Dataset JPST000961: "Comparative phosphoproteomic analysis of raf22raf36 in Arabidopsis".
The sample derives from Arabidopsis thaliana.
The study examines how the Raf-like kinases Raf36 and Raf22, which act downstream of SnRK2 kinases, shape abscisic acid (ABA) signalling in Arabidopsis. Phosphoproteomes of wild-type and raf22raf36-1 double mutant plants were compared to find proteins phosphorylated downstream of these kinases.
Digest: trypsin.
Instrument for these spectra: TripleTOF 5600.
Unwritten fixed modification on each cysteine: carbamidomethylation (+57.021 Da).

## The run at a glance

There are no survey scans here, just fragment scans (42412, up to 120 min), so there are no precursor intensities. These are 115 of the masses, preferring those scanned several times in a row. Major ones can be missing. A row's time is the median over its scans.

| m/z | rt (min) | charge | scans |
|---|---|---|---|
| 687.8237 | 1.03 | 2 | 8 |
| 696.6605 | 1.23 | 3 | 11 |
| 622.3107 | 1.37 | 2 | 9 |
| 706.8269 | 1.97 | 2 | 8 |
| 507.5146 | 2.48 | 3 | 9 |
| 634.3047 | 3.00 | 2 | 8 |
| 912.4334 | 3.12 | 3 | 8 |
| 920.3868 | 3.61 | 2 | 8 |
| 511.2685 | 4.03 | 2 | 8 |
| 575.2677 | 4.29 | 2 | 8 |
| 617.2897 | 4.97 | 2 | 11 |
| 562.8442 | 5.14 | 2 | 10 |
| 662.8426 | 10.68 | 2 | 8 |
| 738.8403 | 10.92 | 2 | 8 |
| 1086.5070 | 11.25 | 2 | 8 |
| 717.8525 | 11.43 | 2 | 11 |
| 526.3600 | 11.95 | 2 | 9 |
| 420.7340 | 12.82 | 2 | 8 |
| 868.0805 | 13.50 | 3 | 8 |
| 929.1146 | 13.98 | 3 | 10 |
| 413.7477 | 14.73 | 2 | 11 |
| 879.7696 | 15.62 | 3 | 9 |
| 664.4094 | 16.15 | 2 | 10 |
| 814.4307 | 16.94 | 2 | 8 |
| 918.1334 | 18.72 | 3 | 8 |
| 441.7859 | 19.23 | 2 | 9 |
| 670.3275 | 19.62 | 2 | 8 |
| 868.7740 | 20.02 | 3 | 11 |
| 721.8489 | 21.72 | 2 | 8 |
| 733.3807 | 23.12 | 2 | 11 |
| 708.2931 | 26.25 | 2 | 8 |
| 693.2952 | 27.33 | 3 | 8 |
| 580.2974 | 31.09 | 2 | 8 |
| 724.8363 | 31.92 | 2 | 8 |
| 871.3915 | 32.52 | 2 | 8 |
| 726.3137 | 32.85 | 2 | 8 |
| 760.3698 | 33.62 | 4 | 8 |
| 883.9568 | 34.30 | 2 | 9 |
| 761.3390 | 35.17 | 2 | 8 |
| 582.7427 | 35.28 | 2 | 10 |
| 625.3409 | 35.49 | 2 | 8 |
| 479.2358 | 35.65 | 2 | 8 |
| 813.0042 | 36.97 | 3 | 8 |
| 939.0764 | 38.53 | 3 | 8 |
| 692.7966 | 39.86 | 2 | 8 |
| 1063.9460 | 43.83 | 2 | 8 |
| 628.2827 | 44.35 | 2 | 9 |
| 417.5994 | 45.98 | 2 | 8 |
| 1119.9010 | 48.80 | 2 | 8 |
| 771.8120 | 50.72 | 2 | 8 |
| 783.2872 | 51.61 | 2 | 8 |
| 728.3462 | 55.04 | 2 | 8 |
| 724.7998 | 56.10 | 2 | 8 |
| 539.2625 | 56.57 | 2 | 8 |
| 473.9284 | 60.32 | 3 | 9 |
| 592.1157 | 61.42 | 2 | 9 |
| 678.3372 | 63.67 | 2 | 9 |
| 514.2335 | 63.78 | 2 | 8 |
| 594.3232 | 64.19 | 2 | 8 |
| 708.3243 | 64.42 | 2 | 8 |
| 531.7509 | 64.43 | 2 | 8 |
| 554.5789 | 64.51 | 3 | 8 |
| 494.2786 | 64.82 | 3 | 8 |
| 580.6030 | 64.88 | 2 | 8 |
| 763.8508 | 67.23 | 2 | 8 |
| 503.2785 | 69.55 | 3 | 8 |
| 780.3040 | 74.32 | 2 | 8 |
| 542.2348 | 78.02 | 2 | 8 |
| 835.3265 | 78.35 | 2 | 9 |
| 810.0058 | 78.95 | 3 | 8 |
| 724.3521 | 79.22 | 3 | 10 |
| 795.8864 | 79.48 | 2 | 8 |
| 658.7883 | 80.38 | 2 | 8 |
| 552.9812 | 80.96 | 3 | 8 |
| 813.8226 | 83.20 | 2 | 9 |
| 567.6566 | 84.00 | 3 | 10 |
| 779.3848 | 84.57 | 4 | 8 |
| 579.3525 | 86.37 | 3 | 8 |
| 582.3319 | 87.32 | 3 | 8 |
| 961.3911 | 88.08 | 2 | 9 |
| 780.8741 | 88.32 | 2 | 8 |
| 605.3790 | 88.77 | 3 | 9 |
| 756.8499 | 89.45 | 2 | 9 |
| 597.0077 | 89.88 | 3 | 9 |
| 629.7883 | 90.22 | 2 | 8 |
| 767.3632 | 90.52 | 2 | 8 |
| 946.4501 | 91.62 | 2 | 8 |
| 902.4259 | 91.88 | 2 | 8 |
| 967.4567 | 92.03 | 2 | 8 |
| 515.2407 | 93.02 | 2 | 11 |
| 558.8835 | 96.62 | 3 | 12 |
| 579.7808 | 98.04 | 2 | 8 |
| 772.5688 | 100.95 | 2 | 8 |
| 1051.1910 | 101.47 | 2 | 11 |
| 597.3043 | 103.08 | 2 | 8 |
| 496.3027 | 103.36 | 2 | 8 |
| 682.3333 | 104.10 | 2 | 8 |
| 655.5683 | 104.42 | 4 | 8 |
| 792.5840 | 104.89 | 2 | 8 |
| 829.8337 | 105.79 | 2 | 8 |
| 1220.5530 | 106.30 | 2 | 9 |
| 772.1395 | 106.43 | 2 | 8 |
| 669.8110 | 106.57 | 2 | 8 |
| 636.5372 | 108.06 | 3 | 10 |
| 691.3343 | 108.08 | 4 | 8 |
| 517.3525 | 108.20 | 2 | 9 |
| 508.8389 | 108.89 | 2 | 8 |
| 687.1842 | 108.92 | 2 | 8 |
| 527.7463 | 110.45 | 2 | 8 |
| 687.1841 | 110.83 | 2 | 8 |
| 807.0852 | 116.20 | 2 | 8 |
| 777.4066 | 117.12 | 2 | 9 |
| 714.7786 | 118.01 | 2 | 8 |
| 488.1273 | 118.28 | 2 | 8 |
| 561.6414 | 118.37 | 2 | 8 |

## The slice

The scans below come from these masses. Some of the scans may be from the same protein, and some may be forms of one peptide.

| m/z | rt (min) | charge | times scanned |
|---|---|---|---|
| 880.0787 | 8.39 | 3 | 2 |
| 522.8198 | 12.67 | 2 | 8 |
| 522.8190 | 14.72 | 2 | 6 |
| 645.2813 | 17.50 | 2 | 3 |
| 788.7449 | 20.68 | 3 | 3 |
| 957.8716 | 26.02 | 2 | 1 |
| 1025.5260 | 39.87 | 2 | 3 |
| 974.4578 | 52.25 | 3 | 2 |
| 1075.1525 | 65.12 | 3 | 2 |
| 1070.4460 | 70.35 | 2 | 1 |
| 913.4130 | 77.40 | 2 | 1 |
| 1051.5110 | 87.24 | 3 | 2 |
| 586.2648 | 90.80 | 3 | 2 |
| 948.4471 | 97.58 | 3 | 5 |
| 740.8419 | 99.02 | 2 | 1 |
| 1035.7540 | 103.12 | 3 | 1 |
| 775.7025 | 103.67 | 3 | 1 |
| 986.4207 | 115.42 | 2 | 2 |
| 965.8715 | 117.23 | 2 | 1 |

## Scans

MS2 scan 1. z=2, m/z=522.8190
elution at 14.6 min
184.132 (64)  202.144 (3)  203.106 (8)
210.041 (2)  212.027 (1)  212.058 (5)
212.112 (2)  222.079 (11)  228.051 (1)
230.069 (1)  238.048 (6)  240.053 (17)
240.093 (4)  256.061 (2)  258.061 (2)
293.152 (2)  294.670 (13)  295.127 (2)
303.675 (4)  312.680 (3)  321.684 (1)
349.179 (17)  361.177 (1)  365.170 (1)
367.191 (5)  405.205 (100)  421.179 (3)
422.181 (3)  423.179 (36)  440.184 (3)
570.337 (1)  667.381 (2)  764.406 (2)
First choice: YKLISHKR, 60%
Annotated peaks: 294.670 (b(5)-NH3(2+))

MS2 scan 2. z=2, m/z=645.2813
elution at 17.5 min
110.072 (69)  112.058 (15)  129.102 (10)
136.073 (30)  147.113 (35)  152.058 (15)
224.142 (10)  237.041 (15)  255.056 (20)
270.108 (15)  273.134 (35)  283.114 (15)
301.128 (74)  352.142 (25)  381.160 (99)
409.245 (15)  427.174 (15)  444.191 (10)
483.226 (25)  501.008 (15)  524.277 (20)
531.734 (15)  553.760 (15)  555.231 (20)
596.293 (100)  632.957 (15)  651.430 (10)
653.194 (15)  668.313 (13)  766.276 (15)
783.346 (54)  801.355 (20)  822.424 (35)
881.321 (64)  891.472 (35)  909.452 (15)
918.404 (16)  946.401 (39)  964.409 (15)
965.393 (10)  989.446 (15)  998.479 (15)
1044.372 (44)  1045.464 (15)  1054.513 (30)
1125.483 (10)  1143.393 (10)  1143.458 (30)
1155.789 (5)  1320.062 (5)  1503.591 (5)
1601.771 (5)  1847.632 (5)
First choice: HYS[Phospho]GQLDYVK, 99%
Annotated peaks: 110.072 (imm H), 129.102 (y(1)-H2O), 136.073 (imm Y), 147.113 (y(1)), 273.134 (a(2)), 283.114 (b(2)-H2O), 301.128 (b(2)), 409.245 (y(3)), 427.174 (b(4)-H3PO4), 524.277 (y(4)), 555.231 (b(5)-H3PO4), 596.293 (precursor-H3PO4(2+)), 653.194 (b(5)), 668.313 (b(6)-H3PO4), 766.276 (b(6)), 783.346 (b(7)-H3PO4), 822.424 (y(7)), 881.321 (b(7)), 891.472 (y(8)-H3PO4), 946.401 (b(8)-H3PO4), 989.446 (y(8)), 1044.372 (b(8)), 1045.464 (b(9)-H3PO4), 1054.513 (y(9)-H3PO4), 1125.483 (b(9)-H2O), 1143.458 (b(9))

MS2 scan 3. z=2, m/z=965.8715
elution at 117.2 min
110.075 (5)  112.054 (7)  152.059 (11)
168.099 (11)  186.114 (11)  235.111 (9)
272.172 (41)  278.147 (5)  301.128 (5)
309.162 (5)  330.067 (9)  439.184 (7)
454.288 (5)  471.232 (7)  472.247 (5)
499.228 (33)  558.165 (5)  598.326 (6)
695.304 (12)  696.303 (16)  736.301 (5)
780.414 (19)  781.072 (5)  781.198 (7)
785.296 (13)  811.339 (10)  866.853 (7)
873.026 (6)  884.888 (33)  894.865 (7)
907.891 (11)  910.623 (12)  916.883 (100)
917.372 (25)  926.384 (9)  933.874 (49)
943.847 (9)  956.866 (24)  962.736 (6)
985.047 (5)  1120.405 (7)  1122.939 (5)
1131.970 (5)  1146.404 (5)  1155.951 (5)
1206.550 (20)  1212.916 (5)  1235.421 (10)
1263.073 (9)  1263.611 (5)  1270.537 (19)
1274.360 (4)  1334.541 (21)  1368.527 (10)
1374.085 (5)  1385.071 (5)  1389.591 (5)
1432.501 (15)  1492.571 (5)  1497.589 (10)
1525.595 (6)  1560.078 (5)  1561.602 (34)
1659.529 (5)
First choice: TPYHPM[Oxidation]M[Oxidation]DDDGSLS[Phospho]PR, 98%
Annotated peaks: 272.172 (y(2)), 301.128 (int(YH)), 439.184 (y(3)), 454.288 (y(4)-H3PO4), 471.232 (a(4)), 499.228 (b(4)), 598.326 (y(6)-H3PO4), 696.303 (y(6)), 736.301 (y(13)-H3PO4(2+)), 785.296 (y(13)(2+)), 811.339 (y(7)), 866.853 (y(14)(2+)), 916.883 (precursor-H3PO4(2+)), 917.372 (precursor-H3PO4(2+)+i), 926.384 (y(8)), 933.874 (precursor-CH4SO(2+)), 956.866 (precursor-H2O(2+)), 1120.405 (b(9)), 1235.421 (b(10)), 1334.541 (y(12)-H3PO4), 1368.527 (y(12)-CH4SO), 1432.501 (y(12)), 1492.571 (b(13)), 1561.602 (b(14)-H3PO4), 1659.529 (b(14))

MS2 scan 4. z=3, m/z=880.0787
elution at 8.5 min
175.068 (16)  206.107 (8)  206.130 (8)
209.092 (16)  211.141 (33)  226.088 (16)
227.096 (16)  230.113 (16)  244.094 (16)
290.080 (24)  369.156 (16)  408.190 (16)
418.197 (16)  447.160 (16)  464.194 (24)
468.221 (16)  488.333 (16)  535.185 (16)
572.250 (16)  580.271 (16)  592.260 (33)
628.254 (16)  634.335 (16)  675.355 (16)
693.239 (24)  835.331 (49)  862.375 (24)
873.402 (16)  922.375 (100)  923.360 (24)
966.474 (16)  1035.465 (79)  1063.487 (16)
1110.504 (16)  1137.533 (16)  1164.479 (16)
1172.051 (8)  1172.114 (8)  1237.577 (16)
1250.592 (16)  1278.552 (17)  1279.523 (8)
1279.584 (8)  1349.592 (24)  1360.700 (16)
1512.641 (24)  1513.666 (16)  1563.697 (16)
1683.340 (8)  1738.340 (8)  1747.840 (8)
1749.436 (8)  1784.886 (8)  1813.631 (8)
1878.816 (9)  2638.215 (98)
First choice: NKPIEFFNEGLANELSQDGACER, 90%
Annotated peaks: 244.094 (int(DGA)), 447.160 (y(3)-NH3), 464.194 (y(3)), 580.271 (b(10)-NH3(2+)), 592.260 (y(5)), 634.335 (int(PIEFF)), 835.331 (y(7)), 873.402 (y(16)-NH3(2+)), 922.375 (y(8)), 966.474 (b(17)(2+)), 1035.465 (y(9)), 1164.479 (y(10)), 1278.552 (y(11)), 1349.592 (y(12)), 1360.700 (b(12)), 2638.215 (precursor)

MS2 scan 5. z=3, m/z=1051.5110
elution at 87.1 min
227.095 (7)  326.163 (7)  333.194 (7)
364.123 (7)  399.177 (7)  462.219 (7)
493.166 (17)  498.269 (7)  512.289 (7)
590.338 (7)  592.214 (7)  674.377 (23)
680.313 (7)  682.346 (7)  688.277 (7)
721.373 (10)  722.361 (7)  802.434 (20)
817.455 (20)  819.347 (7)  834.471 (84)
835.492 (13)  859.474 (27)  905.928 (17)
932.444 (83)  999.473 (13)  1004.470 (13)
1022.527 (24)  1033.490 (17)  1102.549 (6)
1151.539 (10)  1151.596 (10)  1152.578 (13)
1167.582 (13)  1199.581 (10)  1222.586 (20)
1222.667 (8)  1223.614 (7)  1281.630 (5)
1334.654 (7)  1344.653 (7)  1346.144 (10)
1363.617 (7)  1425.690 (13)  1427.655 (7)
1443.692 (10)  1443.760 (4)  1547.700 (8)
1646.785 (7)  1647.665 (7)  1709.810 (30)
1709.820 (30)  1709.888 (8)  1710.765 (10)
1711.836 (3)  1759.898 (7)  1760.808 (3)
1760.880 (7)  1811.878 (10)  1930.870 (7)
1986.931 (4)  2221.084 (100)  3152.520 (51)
First choice: S[Phospho]PVEVNLIPIEATPENFAEYGQVIEASR, 99%
Annotated peaks: 326.163 (int(PVE)), 333.194 (y(3)), 364.123 (b(3)), 462.219 (y(4)), 493.166 (b(4)), 592.214 (b(5)), 674.377 (y(6)), 688.277 (b(6)-H2O), 721.373 (b(7)-H3PO4), 802.434 (y(7)), 819.347 (b(7)), 834.471 (b(8)-H3PO4), 859.474 (y(8)), 905.928 (y(16)(2+)), 932.444 (b(8)), 1004.470 (y(9)-H2O), 1022.527 (y(9)), 1102.549 (y(20)-NH3(2+)), 1151.596 (y(10)), 1167.582 (y(21)(2+)), 1222.586 (y(11)), 1425.690 (b(13)-H2O), 1443.692 (b(13)), 1709.810 (y(15)), 1930.870 (b(17)), 2221.084 (y(20)), 3152.520 (precursor)

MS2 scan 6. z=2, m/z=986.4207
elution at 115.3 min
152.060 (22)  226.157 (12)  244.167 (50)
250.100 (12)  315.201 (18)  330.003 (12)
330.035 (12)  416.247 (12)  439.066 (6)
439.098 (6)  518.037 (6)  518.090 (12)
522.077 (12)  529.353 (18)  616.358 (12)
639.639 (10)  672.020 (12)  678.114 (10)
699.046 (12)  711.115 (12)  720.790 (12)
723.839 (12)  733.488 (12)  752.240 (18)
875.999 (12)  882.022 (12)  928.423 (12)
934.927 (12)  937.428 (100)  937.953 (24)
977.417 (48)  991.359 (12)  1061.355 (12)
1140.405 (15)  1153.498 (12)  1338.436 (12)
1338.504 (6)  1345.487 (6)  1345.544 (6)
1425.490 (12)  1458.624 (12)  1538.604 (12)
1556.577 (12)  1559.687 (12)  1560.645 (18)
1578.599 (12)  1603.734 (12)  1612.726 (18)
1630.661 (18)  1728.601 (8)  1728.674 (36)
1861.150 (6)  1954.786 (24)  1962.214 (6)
First choice: [Acetyl]-ASENNGS[Phospho]RSDSESITAPK, 30%; or [Acetyl]-ASENNGSRS[Phospho]DSESITAPK, 25%; or [Acetyl]-AS[Phospho]ENNGSRSDSESITAPK, 20%; or [Acetyl]-ASENNGSRSDS[Phospho]ESITAPK, 10%
The doubt is over which residue is modified.
Annotated peaks for the first candidate: 226.157 (y(2)-H2O), 244.167 (y(2)), 315.201 (y(3)), 416.247 (y(4)), 529.353 (y(5)), 616.358 (y(6)), 937.428 (precursor-H3PO4(2+)), 977.417 (precursor-H2O(2+)), 1140.405 (b(10)), 1338.436 (b(12)-H2O), 1345.544 (b(13)-H3PO4), 1425.490 (b(13)-H2O), 1458.624 (b(14)-H3PO4), 1538.604 (b(14)-H2O), 1556.577 (b(14)), 1559.687 (b(15)-H3PO4), 1630.661 (b(16)-H3PO4), 1728.674 (b(16))

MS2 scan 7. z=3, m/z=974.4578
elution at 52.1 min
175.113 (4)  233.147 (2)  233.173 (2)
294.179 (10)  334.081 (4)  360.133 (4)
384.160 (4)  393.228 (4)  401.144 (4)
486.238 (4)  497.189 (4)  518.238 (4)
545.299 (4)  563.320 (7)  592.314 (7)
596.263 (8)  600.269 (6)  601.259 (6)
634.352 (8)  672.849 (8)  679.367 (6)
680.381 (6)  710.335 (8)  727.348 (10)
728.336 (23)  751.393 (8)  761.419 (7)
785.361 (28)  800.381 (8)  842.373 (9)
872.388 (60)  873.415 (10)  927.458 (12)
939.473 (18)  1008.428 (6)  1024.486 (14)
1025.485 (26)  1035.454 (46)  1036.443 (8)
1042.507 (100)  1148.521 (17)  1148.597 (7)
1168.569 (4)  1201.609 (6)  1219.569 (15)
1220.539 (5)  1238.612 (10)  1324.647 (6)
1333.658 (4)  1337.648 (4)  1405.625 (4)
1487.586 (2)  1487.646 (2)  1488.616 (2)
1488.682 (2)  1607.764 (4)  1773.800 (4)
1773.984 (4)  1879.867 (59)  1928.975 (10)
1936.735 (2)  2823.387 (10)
First choice: IEPSSNVDSLPVS[Phospho]PSLALYSGGDYFAR, 85%; or IEPSSNVDSLPVSPS[Phospho]LALYSGGDYFAR, 15%
The doubt is over which residue is modified.
Annotated peaks for the first candidate: 175.113 (y(1)), 393.228 (y(3)), 518.238 (y(9)(2+)), 600.269 (int(PSSNVD)), 710.335 (y(13)(2+)), 727.348 (b(7)), 728.336 (y(6)), 785.361 (y(7)), 842.373 (b(8)), 872.388 (y(8)), 1024.486 (b(10)-H2O), 1025.485 (b(10)-NH3), 1035.454 (y(9)), 1036.443 (y(9)+i), 1042.507 (b(10)), 1148.521 (y(10)), 1201.609 (y(11)-H2O), 1219.569 (y(11)), 1238.612 (b(12)), 1405.625 (b(13)), 1773.800 (b(17)), 1879.867 (y(17))

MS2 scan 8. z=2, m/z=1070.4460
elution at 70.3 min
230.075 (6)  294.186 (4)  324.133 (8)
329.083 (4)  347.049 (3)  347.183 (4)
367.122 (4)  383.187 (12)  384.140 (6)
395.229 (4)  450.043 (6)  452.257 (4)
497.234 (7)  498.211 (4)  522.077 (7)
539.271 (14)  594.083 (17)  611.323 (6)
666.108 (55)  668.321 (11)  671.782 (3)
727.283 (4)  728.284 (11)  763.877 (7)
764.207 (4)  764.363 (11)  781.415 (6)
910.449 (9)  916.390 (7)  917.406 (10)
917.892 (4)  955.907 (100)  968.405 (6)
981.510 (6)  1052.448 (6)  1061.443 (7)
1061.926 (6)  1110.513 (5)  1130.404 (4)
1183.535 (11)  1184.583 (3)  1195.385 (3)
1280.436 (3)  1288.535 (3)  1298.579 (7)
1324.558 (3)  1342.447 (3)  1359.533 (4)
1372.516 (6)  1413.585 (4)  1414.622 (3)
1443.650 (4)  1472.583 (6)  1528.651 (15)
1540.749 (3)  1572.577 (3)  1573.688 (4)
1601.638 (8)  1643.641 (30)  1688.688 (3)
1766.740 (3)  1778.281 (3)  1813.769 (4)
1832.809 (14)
First choice: DNPGLDDDDDSAELESGTFK, 99%
Annotated peaks: 230.075 (b(2)), 294.186 (y(2)), 367.122 (b(4)-NH3), 383.187 (int(PGLD)), 384.140 (b(4)), 395.229 (y(3)), 452.257 (y(4)), 497.234 (b(5)), 539.271 (y(5)), 668.321 (y(6)), 727.283 (b(7)), 764.363 (y(7)-NH3), 781.415 (y(7)), 910.449 (y(8)), 955.907 (y(18)(2+)), 981.510 (y(9)), 1061.443 (precursor-H2O(2+)), 1061.926 (precursor-NH3(2+)), 1183.535 (y(11)), 1298.579 (y(12)), 1342.447 (b(13)-NH3), 1359.533 (b(13)), 1413.585 (y(13)), 1472.583 (b(14)), 1528.651 (y(14)), 1601.638 (b(15)), 1643.641 (y(15)), 1688.688 (b(16)), 1813.769 (y(17))

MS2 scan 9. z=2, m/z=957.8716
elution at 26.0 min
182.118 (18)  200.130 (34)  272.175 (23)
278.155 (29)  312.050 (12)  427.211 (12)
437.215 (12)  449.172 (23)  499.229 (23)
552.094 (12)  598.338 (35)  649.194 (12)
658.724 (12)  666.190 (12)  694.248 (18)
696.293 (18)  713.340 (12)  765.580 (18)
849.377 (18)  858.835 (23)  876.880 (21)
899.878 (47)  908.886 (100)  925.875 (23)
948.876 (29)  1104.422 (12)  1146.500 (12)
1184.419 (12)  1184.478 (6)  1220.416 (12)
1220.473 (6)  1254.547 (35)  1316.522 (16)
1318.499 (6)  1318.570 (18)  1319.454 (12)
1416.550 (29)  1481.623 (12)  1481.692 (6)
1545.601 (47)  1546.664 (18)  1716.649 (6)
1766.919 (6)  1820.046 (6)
Relative to scan 3, this peptide measures about 16.00 Da lighter. Recurring here: scan 3's b(4), y(2) and y(6). Shifted by that mass, divided by the ion's charge: that scan's b(9) to 1104.422, y(14)(2+) to 858.835.
First choice: TPYHPMM[Oxidation]DDDGSLS[Phospho]PR, 55%; or TPYHPM[Oxidation]MDDDGSLS[Phospho]PR, 35%
The doubt is over which residue is modified.
Annotated peaks for the first candidate: 272.175 (y(2)), 499.229 (b(4)), 598.338 (y(6)-H3PO4), 696.293 (y(6)), 713.340 (y(7)-H3PO4), 858.835 (y(14)(2+)), 908.886 (precursor-H3PO4(2+)), 925.875 (precursor-CH4SO(2+)), 948.876 (precursor-H2O(2+)), 1104.422 (b(9)), 1318.570 (y(12)-H3PO4), 1319.454 (y(11)), 1416.550 (y(12)), 1545.601 (b(14)-H3PO4), 1716.649 (y(14))

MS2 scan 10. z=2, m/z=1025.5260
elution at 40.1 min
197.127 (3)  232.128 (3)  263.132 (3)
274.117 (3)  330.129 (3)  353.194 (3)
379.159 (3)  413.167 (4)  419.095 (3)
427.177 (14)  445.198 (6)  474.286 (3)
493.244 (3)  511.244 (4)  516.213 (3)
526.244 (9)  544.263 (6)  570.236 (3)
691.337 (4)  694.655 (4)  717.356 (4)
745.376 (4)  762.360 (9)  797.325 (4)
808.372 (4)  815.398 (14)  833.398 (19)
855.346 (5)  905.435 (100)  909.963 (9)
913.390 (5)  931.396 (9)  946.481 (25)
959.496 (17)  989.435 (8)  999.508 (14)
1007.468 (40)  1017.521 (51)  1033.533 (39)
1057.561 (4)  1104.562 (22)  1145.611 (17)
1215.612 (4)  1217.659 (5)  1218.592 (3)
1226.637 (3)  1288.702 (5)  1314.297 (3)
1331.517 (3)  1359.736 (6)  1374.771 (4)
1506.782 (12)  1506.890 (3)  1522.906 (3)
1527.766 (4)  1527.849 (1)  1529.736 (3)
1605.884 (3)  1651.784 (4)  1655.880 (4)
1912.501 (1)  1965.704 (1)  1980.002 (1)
First choice: DDITVFAALAKPPTSQYVN, 99%
Annotated peaks: 232.128 (y(2)), 379.159 (int(SQY)), 427.177 (b(4)-H2O), 445.198 (b(4)), 511.244 (int(PPTSQ)), 526.244 (b(5)-H2O), 544.263 (b(5)), 691.337 (b(6)), 745.376 (y(14)-NH3(2+)), 762.360 (b(7)), 808.372 (y(7)), 815.398 (b(8)-H2O), 833.398 (b(8)), 905.435 (y(8)), 909.963 (b(17)(2+)), 946.481 (b(9)), 959.496 (b(18)(2+)), 999.508 (b(10)-H2O), 1017.521 (b(10)), 1033.533 (y(9)), 1104.562 (y(10)), 1145.611 (b(11)), 1217.659 (y(11)), 1288.702 (y(12)), 1359.736 (y(13)), 1506.782 (y(14)), 1527.766 (b(15)), 1605.884 (y(15)), 1655.880 (b(16))

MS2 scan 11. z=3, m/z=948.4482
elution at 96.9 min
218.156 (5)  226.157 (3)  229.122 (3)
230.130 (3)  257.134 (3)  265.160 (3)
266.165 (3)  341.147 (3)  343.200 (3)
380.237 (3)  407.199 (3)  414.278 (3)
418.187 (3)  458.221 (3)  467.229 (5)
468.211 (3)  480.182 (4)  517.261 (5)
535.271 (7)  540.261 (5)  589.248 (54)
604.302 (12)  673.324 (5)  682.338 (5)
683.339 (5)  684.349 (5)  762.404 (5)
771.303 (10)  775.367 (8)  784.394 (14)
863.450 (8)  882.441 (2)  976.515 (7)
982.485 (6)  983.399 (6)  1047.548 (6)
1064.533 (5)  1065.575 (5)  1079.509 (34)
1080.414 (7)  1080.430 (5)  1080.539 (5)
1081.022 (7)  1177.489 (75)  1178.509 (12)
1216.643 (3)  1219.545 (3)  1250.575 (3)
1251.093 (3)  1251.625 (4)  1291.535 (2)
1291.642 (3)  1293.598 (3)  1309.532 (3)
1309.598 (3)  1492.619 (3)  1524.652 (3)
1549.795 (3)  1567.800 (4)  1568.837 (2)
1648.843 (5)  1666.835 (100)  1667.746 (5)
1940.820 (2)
First choice: KPHTSTADLLTWSEVPPPDS[Phospho]PSSASR, 85%
Annotated peaks: 226.157 (b(2)), 229.122 (int(DL)), 407.199 (int(PPPD)), 467.229 (b(9)-H2O(2+)), 540.261 (y(11)-H3PO4(2+)), 589.248 (y(11)(2+)), 604.302 (y(6)), 673.324 (y(7)-H3PO4), 771.303 (y(7)), 775.367 (b(14)-H2O(2+)), 784.394 (b(14)(2+)), 882.441 (b(16)(2+)), 982.485 (y(10)-H3PO4), 983.399 (y(9)), 1047.548 (b(10)-NH3), 1079.509 (y(11)-H3PO4), 1080.430 (y(10)), 1177.489 (y(11)), 1178.509 (y(11)+i), 1309.598 (y(24)(2+)), 1492.619 (y(14)), 1549.795 (b(14)-H2O), 1567.800 (b(14)), 1648.843 (b(15)-H2O), 1666.835 (b(15))

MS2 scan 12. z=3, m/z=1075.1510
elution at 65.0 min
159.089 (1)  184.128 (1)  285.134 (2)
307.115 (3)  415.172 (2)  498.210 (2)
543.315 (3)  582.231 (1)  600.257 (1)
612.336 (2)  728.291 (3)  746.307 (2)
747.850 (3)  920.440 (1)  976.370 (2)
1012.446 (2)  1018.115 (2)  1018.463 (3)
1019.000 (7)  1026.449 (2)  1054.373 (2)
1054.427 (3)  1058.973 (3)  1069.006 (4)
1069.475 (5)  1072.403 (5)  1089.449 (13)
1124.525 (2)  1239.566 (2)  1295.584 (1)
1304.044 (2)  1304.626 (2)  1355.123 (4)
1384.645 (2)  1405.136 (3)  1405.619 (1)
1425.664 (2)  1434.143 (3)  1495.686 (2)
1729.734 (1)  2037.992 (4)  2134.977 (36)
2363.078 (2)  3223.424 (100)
First choice: GNWGTTEDDIPPTSEEPTTEVEKS[Phospho]PVAEK, 85%
Annotated peaks: 415.172 (b(4)), 498.210 (b(5)-H2O), 543.315 (y(5)), 600.257 (b(6)-NH3), 612.336 (y(6)-H3PO4), 728.291 (b(7)-H2O), 746.307 (b(7)), 747.850 (y(13)(2+)), 920.440 (y(16)(2+)), 976.370 (b(9)), 1018.115 (y(27)(3+)), 1018.463 (y(27)(3+)+i), 1019.000 (y(19)-H3PO4(2+)), 1058.973 (y(19)-H2O(2+)), 1069.475 (precursor-NH3(3+)), 1072.403 (b(10)-NH3), 1089.449 (b(10)), 1124.525 (y(20)(2+)), 1239.566 (y(22)(2+)), 1295.584 (y(23)-NH3(2+)), 1304.044 (y(23)(2+)), 1384.645 (b(13)), 1405.136 (y(25)(2+)), 1405.619 (y(25)(2+)+i), 1425.664 (b(27)-H3PO4(2+)), 1729.734 (b(16)), 2037.992 (y(18)), 2134.977 (y(19)), 2363.078 (y(21)), 3223.424 (precursor)

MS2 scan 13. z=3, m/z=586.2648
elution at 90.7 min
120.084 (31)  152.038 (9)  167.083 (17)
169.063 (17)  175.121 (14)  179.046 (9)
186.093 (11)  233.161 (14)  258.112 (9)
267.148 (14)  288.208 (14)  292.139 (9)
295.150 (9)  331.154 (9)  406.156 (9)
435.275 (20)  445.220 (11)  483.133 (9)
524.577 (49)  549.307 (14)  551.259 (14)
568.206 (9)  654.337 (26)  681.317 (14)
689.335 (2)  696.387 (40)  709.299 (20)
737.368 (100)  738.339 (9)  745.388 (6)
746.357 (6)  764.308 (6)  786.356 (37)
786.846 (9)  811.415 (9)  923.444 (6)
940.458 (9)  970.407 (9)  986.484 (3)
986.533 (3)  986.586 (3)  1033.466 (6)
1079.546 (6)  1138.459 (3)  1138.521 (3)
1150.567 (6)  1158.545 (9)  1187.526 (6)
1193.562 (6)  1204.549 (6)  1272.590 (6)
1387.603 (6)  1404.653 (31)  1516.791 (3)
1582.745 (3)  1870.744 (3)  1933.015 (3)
First choice: GQPS[Phospho]PNREDFNFLR, 99%
Annotated peaks: 120.084 (imm F), 169.063 (b(2)-NH3), 175.121 (y(1)), 186.093 (b(2)), 288.208 (y(2)), 435.275 (y(3)), 524.577 (y(12)(3+)), 549.307 (y(4)), 654.337 (y(10)(2+)), 696.387 (y(5)), 737.368 (y(12)-H3PO4(2+)), 786.356 (y(12)(2+)), 786.846 (y(12)(2+)+i), 811.415 (y(6)), 923.444 (y(7)-NH3), 940.458 (y(7)), 1079.546 (y(8)-NH3), 1193.562 (y(9)-NH3)

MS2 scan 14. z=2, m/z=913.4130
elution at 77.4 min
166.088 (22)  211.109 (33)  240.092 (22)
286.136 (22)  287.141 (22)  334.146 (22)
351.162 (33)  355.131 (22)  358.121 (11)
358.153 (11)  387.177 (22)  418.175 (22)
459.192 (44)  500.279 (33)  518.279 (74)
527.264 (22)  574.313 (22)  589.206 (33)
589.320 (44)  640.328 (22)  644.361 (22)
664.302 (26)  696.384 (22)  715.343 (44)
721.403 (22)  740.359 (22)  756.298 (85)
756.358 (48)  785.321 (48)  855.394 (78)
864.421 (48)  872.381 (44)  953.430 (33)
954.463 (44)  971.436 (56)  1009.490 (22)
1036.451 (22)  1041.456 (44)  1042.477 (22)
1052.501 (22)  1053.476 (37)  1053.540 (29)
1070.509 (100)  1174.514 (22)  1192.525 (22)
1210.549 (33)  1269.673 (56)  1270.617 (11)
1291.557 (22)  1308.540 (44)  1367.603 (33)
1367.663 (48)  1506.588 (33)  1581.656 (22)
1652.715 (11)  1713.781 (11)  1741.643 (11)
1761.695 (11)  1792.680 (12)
First choice: DNQTPTQSVVS[Phospho]APTSTL, 95%
Annotated peaks: 286.136 (int(PTS)), 459.192 (b(4)), 500.279 (y(5)-H2O), 518.279 (y(5)), 589.320 (y(6)), 756.298 (y(7)), 785.321 (b(7)), 855.394 (y(8)), 864.421 (precursor-H3PO4(2+)), 872.381 (b(8)), 953.430 (b(9)-H2O), 954.463 (y(9)), 971.436 (b(9)), 1041.456 (y(10)), 1042.477 (y(10)+i), 1052.501 (b(10)-H2O), 1053.476 (b(10)-NH3), 1070.509 (b(10)), 1210.549 (b(12)-H3PO4), 1269.673 (y(13)-H3PO4), 1270.617 (y(12)), 1291.557 (b(12)-NH3), 1308.540 (b(12)), 1367.663 (y(13)), 1506.588 (b(14))

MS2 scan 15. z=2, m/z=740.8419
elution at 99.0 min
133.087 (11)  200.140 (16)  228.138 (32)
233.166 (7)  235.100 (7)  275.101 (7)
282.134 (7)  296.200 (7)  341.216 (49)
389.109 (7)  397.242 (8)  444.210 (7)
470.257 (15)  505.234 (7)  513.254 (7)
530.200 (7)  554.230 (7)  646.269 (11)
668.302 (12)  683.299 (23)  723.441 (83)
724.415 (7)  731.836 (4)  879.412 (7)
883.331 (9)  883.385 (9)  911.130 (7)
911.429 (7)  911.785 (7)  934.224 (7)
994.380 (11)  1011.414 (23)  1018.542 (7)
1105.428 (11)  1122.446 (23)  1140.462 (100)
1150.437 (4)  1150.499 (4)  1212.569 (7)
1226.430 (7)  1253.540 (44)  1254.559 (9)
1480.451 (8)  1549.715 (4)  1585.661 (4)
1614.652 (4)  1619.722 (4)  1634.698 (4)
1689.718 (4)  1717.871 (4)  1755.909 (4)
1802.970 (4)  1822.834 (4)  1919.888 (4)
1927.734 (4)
First choice: NLIEQAEQ[Deamidated]DYEK, 98%
Annotated peaks: 200.140 (a(2)), 228.138 (b(2)), 341.216 (b(3)), 470.257 (b(4)), 554.230 (y(4)), 683.299 (y(5)), 731.836 (precursor-H2O(2+)), 883.385 (y(7)), 994.380 (y(8)-NH3), 1011.414 (y(8)), 1122.446 (y(9)-H2O), 1140.462 (y(9)), 1253.540 (y(10)), 1254.559 (y(10)+i)

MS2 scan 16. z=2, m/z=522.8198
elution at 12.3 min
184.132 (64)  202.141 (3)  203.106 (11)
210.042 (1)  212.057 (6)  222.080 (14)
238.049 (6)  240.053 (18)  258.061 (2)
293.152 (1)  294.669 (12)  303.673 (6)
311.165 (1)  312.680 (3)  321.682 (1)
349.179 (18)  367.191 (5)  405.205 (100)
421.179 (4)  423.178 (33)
First choice: YKLISHKR, 60%
Annotated peaks: 294.669 (b(5)-NH3(2+))

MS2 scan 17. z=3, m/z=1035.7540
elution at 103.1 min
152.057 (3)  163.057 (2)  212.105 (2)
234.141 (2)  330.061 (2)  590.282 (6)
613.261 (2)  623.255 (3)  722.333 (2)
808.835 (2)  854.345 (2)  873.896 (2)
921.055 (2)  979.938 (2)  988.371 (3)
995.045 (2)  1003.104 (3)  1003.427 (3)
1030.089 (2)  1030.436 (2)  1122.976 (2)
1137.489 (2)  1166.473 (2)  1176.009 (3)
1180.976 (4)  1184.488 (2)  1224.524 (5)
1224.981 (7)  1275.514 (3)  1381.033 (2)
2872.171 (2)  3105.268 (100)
First choice: GGSSGPNTSSSNNNVEEEDRVGSSS[Phospho]PGSDSK, 60%; or GGSSGPNTSSSNNNVEEEDRVGSS[Phospho]SPGSDSK, 15%; or GGSSGPNTSSSNNNVEEEDRVGS[Phospho]SSPGSDSK, 15%
The doubt is over which residue is modified.
Annotated peaks for the first candidate: 234.141 (y(2)), 590.282 (y(6)), 613.261 (y(12)-H2O(2+)), 808.835 (y(15)(2+)), 873.896 (y(17)-H3PO4(2+)), 979.938 (y(18)(2+)), 988.371 (y(10)), 1003.104 (precursor-H3PO4(3+)), 1003.427 (precursor-H3PO4(3+)+i), 1030.089 (precursor-NH3(3+)), 1030.436 (precursor-NH3(3+)+i), 1122.976 (b(23)-NH3(2+)), 1137.489 (y(21)(2+)), 1166.473 (b(24)-NH3(2+)), 1180.976 (y(22)(2+)), 1224.524 (y(23)(2+)), 2872.171 (b(29)), 3105.268 (precursor)

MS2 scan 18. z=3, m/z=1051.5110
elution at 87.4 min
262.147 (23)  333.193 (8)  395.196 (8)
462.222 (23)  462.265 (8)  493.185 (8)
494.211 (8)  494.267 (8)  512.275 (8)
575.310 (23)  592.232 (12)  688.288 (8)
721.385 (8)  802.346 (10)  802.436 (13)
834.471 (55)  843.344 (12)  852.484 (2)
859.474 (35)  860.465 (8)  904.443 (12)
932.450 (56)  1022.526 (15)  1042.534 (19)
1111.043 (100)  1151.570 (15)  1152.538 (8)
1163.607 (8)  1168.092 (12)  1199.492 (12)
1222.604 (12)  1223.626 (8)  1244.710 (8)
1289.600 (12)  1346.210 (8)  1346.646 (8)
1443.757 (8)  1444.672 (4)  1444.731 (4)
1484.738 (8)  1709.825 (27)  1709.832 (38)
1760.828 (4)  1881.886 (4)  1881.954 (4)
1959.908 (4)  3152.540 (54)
The same precursor as scan 5 and at about the same time. Recurring here: that scan's y(3), y(4), y(7), y(8), y(9), y(10), y(11) and y(15).
First choice: S[Phospho]PVEVNLIPIEATPENFAEYGQVIEASR, 99%
Annotated peaks: 262.147 (y(2)), 333.193 (y(3)), 395.196 (b(4)-H3PO4), 462.222 (y(4)), 493.185 (b(4)), 494.267 (b(5)-H3PO4), 512.275 (int(PIEAT)), 575.310 (y(5)), 592.232 (b(5)), 688.288 (b(6)-H2O), 721.385 (b(7)-H3PO4), 802.346 (b(7)-NH3), 802.436 (y(7)), 834.471 (b(8)-H3PO4), 859.474 (y(8)), 860.465 (y(8)+i), 904.443 (a(8)), 932.450 (b(8)), 1022.526 (y(9)), 1111.043 (y(20)(2+)), 1151.570 (y(10)), 1222.604 (y(11)), 1223.626 (y(11)+i), 1244.710 (b(12)-H3PO4), 1443.757 (b(13)), 1444.731 (y(26)(2+)), 1484.738 (y(27)-NH3(2+)), 1709.825 (y(15)), 1881.886 (y(17)), 3152.540 (precursor)

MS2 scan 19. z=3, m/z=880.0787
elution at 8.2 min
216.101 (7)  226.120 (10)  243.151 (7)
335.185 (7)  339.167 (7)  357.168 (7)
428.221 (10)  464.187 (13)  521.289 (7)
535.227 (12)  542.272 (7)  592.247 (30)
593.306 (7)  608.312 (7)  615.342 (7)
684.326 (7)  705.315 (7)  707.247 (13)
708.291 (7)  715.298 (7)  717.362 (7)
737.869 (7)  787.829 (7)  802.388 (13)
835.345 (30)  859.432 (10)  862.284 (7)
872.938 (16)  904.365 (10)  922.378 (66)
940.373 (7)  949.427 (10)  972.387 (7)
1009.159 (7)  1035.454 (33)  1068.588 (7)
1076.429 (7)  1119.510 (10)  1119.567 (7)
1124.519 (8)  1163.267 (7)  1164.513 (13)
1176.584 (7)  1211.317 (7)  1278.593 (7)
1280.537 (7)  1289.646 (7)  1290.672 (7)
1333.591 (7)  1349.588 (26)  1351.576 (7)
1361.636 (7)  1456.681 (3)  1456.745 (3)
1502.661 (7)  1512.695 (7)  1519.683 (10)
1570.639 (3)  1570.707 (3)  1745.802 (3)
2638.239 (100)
The same precursor as scan 4 and at about the same time. The peaks in common include scan 4's y(3), y(5), y(7), y(8), y(9) and y(12).
First choice: NKPIEFFNEGLANELSQDGACER, 99%
Annotated peaks: 216.101 (int(SQ)), 226.120 (b(2)-NH3), 243.151 (b(2)), 428.221 (int(LANE)), 464.187 (y(3)), 535.227 (y(4)), 592.247 (y(5)), 737.869 (b(13)(2+)), 802.388 (b(14)(2+)), 835.345 (y(7)), 859.432 (b(7)-NH3), 904.365 (y(8)-H2O), 922.378 (y(8)), 1035.454 (y(9)), 1119.567 (b(9)), 1164.513 (y(10)), 1176.584 (b(10)), 1289.646 (b(11)), 1349.588 (y(12)), 1456.745 (b(13)-H2O), 1502.661 (y(14)-NH3), 1519.683 (y(14)), 1745.802 (y(16)-NH3), 2638.239 (precursor)

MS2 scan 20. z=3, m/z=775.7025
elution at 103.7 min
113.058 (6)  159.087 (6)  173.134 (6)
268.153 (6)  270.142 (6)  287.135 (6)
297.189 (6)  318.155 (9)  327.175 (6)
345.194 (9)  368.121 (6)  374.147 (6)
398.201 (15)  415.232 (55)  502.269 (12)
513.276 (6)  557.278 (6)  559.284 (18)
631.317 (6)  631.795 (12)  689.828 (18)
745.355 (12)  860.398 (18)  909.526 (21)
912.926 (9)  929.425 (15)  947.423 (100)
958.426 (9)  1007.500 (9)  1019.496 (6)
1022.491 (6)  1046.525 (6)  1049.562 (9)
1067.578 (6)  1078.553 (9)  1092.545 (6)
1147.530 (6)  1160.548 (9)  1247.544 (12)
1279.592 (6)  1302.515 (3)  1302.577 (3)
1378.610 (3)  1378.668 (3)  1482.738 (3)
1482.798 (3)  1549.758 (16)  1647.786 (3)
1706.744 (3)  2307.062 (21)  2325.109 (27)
First choice: S[Phospho]LSFKPAPVASNVSDWGSPNGK, 70%; or SLS[Phospho]FKPAPVASNVSDWGSPNGK, 30%
The doubt is over which residue is modified.
Annotated peaks for the first candidate: 270.142 (b(3)-H3PO4), 297.189 (int(KPA)), 368.121 (b(3)), 398.201 (y(4)-NH3), 415.232 (y(4)), 502.269 (y(5)), 559.284 (y(6)), 631.317 (b(12)-H2O(2+)), 631.795 (b(12)-NH3(2+)), 689.828 (b(13)(2+)), 745.355 (y(7)), 860.398 (y(8)), 909.526 (b(9)-H3PO4), 929.425 (y(9)-H2O), 947.423 (y(9)), 1007.500 (b(9)), 1046.525 (y(10)), 1067.578 (b(11)-H3PO4), 1078.553 (b(10)), 1147.530 (b(11)-H2O), 1160.548 (y(11)), 1247.544 (y(12)), 1279.592 (b(12)), 1378.668 (b(13)), 1482.738 (b(15)-H3PO4), 2325.109 (precursor)

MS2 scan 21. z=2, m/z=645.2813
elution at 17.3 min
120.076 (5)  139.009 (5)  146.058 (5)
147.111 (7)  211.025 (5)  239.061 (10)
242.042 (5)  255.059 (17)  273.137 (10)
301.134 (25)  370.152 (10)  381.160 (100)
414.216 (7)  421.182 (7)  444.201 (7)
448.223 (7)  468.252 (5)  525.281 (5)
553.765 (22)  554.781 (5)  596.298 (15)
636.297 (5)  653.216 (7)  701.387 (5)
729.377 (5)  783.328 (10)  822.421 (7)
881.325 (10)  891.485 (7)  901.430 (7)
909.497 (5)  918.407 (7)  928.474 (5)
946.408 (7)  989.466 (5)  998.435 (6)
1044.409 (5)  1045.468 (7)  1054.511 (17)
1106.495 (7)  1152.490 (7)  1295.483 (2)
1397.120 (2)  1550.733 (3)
Same precursor as scan 2 and at about the same time. Recurring here: scan 2's b(2), b(7), y(1), y(7) and y(8).
First choice: HYS[Phospho]GQLDYVK, 99%
Annotated peaks: 147.111 (y(1)), 273.137 (a(2)), 301.134 (b(2)), 370.152 (b(3)-H3PO4), 596.298 (precursor-H3PO4(2+)), 636.297 (precursor-H2O(2+)), 653.216 (b(5)), 783.328 (b(7)-H3PO4), 822.421 (y(7)), 881.325 (b(7)), 891.485 (y(8)-H3PO4), 946.408 (b(8)-H3PO4), 989.466 (y(8)), 1044.409 (b(8)), 1045.468 (b(9)-H3PO4), 1054.511 (y(9)-H3PO4), 1152.490 (y(9))

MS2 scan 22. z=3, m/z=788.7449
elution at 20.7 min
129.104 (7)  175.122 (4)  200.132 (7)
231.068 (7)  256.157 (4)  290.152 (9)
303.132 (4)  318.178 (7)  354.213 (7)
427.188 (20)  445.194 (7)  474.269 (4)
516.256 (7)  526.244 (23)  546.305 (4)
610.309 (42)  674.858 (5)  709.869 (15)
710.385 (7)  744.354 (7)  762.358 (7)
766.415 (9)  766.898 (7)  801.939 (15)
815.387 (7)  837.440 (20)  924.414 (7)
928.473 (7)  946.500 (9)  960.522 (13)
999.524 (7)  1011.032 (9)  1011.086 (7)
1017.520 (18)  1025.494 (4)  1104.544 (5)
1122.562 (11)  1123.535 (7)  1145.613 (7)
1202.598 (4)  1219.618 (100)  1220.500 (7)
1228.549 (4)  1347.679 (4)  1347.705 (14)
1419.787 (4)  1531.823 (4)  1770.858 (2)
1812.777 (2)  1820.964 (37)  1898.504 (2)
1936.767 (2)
Relative to scan 10, this peptide measures about 314.18 Da heavier. Recurring here: scan 10's b(4), b(7), b(9), b(10) and b(11). Moved by the same mass: that scan's y(2) to 546.305 (y(5) here), y(7) to 1122.562 (y(10) here), y(8) to 1219.618 (y(11) here), y(9) to 1347.705 (y(12) here), y(11) to 1531.823 (y(14) here).
First choice: DDITVFAALAKPPTSQYVNASR, 99%
Annotated peaks: 175.122 (y(1)), 231.068 (b(2)), 290.152 (int(FAA)), 318.178 (int(VFA)), 427.188 (b(4)-H2O), 445.194 (b(4)), 526.244 (b(5)-H2O), 546.305 (y(5)), 610.309 (y(11)(2+)), 709.869 (y(13)(2+)), 744.354 (b(7)-H2O), 762.358 (b(7)), 766.415 (y(14)(2+)), 801.939 (y(15)(2+)), 815.387 (b(8)-H2O), 837.440 (y(7)), 928.473 (b(9)-H2O), 946.500 (b(9)), 960.522 (y(18)(2+)), 999.524 (b(10)-H2O), 1011.032 (y(19)(2+)), 1017.520 (b(10)), 1025.494 (y(9)), 1104.544 (y(10)-H2O), 1122.562 (y(10)), 1145.613 (b(11)), 1202.598 (y(11)-NH3), 1219.618 (y(11)), 1347.705 (y(12)), 1531.823 (y(14)), 1820.964 (y(17))

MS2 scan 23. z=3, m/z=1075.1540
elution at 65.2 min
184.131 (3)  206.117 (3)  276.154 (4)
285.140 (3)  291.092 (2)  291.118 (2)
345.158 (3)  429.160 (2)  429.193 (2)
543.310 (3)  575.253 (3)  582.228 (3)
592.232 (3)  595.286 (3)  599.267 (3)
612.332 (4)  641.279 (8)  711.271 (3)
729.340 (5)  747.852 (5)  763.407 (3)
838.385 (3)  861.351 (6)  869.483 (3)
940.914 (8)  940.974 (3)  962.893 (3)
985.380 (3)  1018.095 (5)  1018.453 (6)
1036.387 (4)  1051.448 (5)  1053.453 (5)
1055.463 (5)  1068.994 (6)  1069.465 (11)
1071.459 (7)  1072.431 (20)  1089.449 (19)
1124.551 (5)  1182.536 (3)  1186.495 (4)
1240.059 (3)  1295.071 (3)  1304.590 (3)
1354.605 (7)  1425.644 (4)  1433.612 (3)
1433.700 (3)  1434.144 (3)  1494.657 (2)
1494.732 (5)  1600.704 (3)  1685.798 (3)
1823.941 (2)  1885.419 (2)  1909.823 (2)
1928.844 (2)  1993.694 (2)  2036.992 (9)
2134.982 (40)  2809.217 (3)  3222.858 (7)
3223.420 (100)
Same precursor as scan 12 and at about the same time. Shared peaks include scan 12's b(10), y(5), y(13)(2+) and y(19).
First choice: GNWGTTEDDIPPTSEEPTTEVEKS[Phospho]PVAEK, 90%
Annotated peaks: 276.154 (y(2)), 345.158 (int(WGT)), 429.193 (int(EPTT)), 543.310 (y(5)), 599.267 (b(6)-H2O), 612.332 (y(6)-H3PO4), 641.279 (int(PPTSEE)), 747.852 (y(13)(2+)), 763.407 (y(14)-H3PO4(2+)), 838.385 (y(7)), 861.351 (b(8)), 869.483 (y(8)-H3PO4), 1069.465 (precursor-NH3(3+)), 1071.459 (b(10)-H2O), 1072.431 (b(10)-NH3), 1089.449 (b(10)), 1124.551 (y(20)(2+)), 1186.495 (b(11)), 1295.071 (y(23)-H2O(2+)), 1354.605 (y(24)(2+)), 1425.644 (b(27)-H3PO4(2+)), 1433.612 (y(26)(2+)), 1494.732 (y(13)), 1600.704 (b(15)), 1909.823 (b(18)-H2O), 2036.992 (y(19)-H3PO4), 2134.982 (y(19)), 2809.217 (y(25)), 3223.420 (precursor)

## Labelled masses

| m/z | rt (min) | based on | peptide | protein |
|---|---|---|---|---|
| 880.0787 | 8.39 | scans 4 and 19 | NKPIEFFNEGLANELSQDGACER | PIFI |
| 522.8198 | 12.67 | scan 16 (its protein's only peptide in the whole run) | YKLISHKR (uncertain) | ISA1, if the peptide is right (rests on one peptide) |
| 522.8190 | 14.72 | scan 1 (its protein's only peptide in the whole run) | YKLISHKR (uncertain) | ISA1, if the peptide is right (rests on one peptide) |
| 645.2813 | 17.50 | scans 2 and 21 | HYS[Phospho]GQLDYVK | M3KE1 |
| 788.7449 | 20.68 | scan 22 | DDITVFAALAKPPTSQYVNASR | At1g30230 |
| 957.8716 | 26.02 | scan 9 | TPYHPMM[Oxidation]DDDGSLS[Phospho]PR (site uncertain) | I-2 |
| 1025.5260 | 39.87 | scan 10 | DDITVFAALAKPPTSQYVN | At1g30230 |
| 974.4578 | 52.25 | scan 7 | IEPSSNVDSLPVS[Phospho]PSLALYSGGDYFAR (site uncertain) | pEARLI 4 |
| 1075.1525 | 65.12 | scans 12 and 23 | GNWGTTEDDIPPTSEEPTTEVEKS[Phospho]PVAEK | RGGC |
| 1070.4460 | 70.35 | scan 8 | DNPGLDDDDDSAELESGTFK | NUP50A |
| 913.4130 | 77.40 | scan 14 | DNQTPTQSVVS[Phospho]APTSTL | RPN3B |
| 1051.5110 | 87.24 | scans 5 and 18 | S[Phospho]PVEVNLIPIEATPENFAEYGQVIEASR | At2g35830/F11F19.26 (Q9SJ67) |
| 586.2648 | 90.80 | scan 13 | GQPS[Phospho]PNREDFNFLR | SAC9 |
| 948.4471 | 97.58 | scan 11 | KPHTSTADLLTWSEVPPPDS[Phospho]PSSASR | N-lysine methyltransferase (F4IA48) |
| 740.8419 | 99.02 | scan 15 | NLIEQAEQ[Deamidated]DYEK | CPN60B1 (or a close relative) |
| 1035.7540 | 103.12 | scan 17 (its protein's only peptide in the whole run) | GGSSGPNTSSSNNNVEEEDRVGSSS[Phospho]PGSDSK (site uncertain) | LUX (rests on one peptide) |
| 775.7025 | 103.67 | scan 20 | S[Phospho]LSFKPAPVASNVSDWGSPNGK (site uncertain) | At2g40140 |
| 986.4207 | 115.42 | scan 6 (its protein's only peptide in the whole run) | [Acetyl]-ASENNGS[Phospho]RSDSESITAPK (site uncertain) | MUR1 (rests on one peptide) |
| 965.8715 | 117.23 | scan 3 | TPYHPM[Oxidation]M[Oxidation]DDDGSLS[Phospho]PR | I-2 |

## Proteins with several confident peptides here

- Scans 10 and 22: 2 peptides of Elongation factor 1-delta 1 (At1g30230, P48006). These scans cover residues 34-55 of its 231 residues.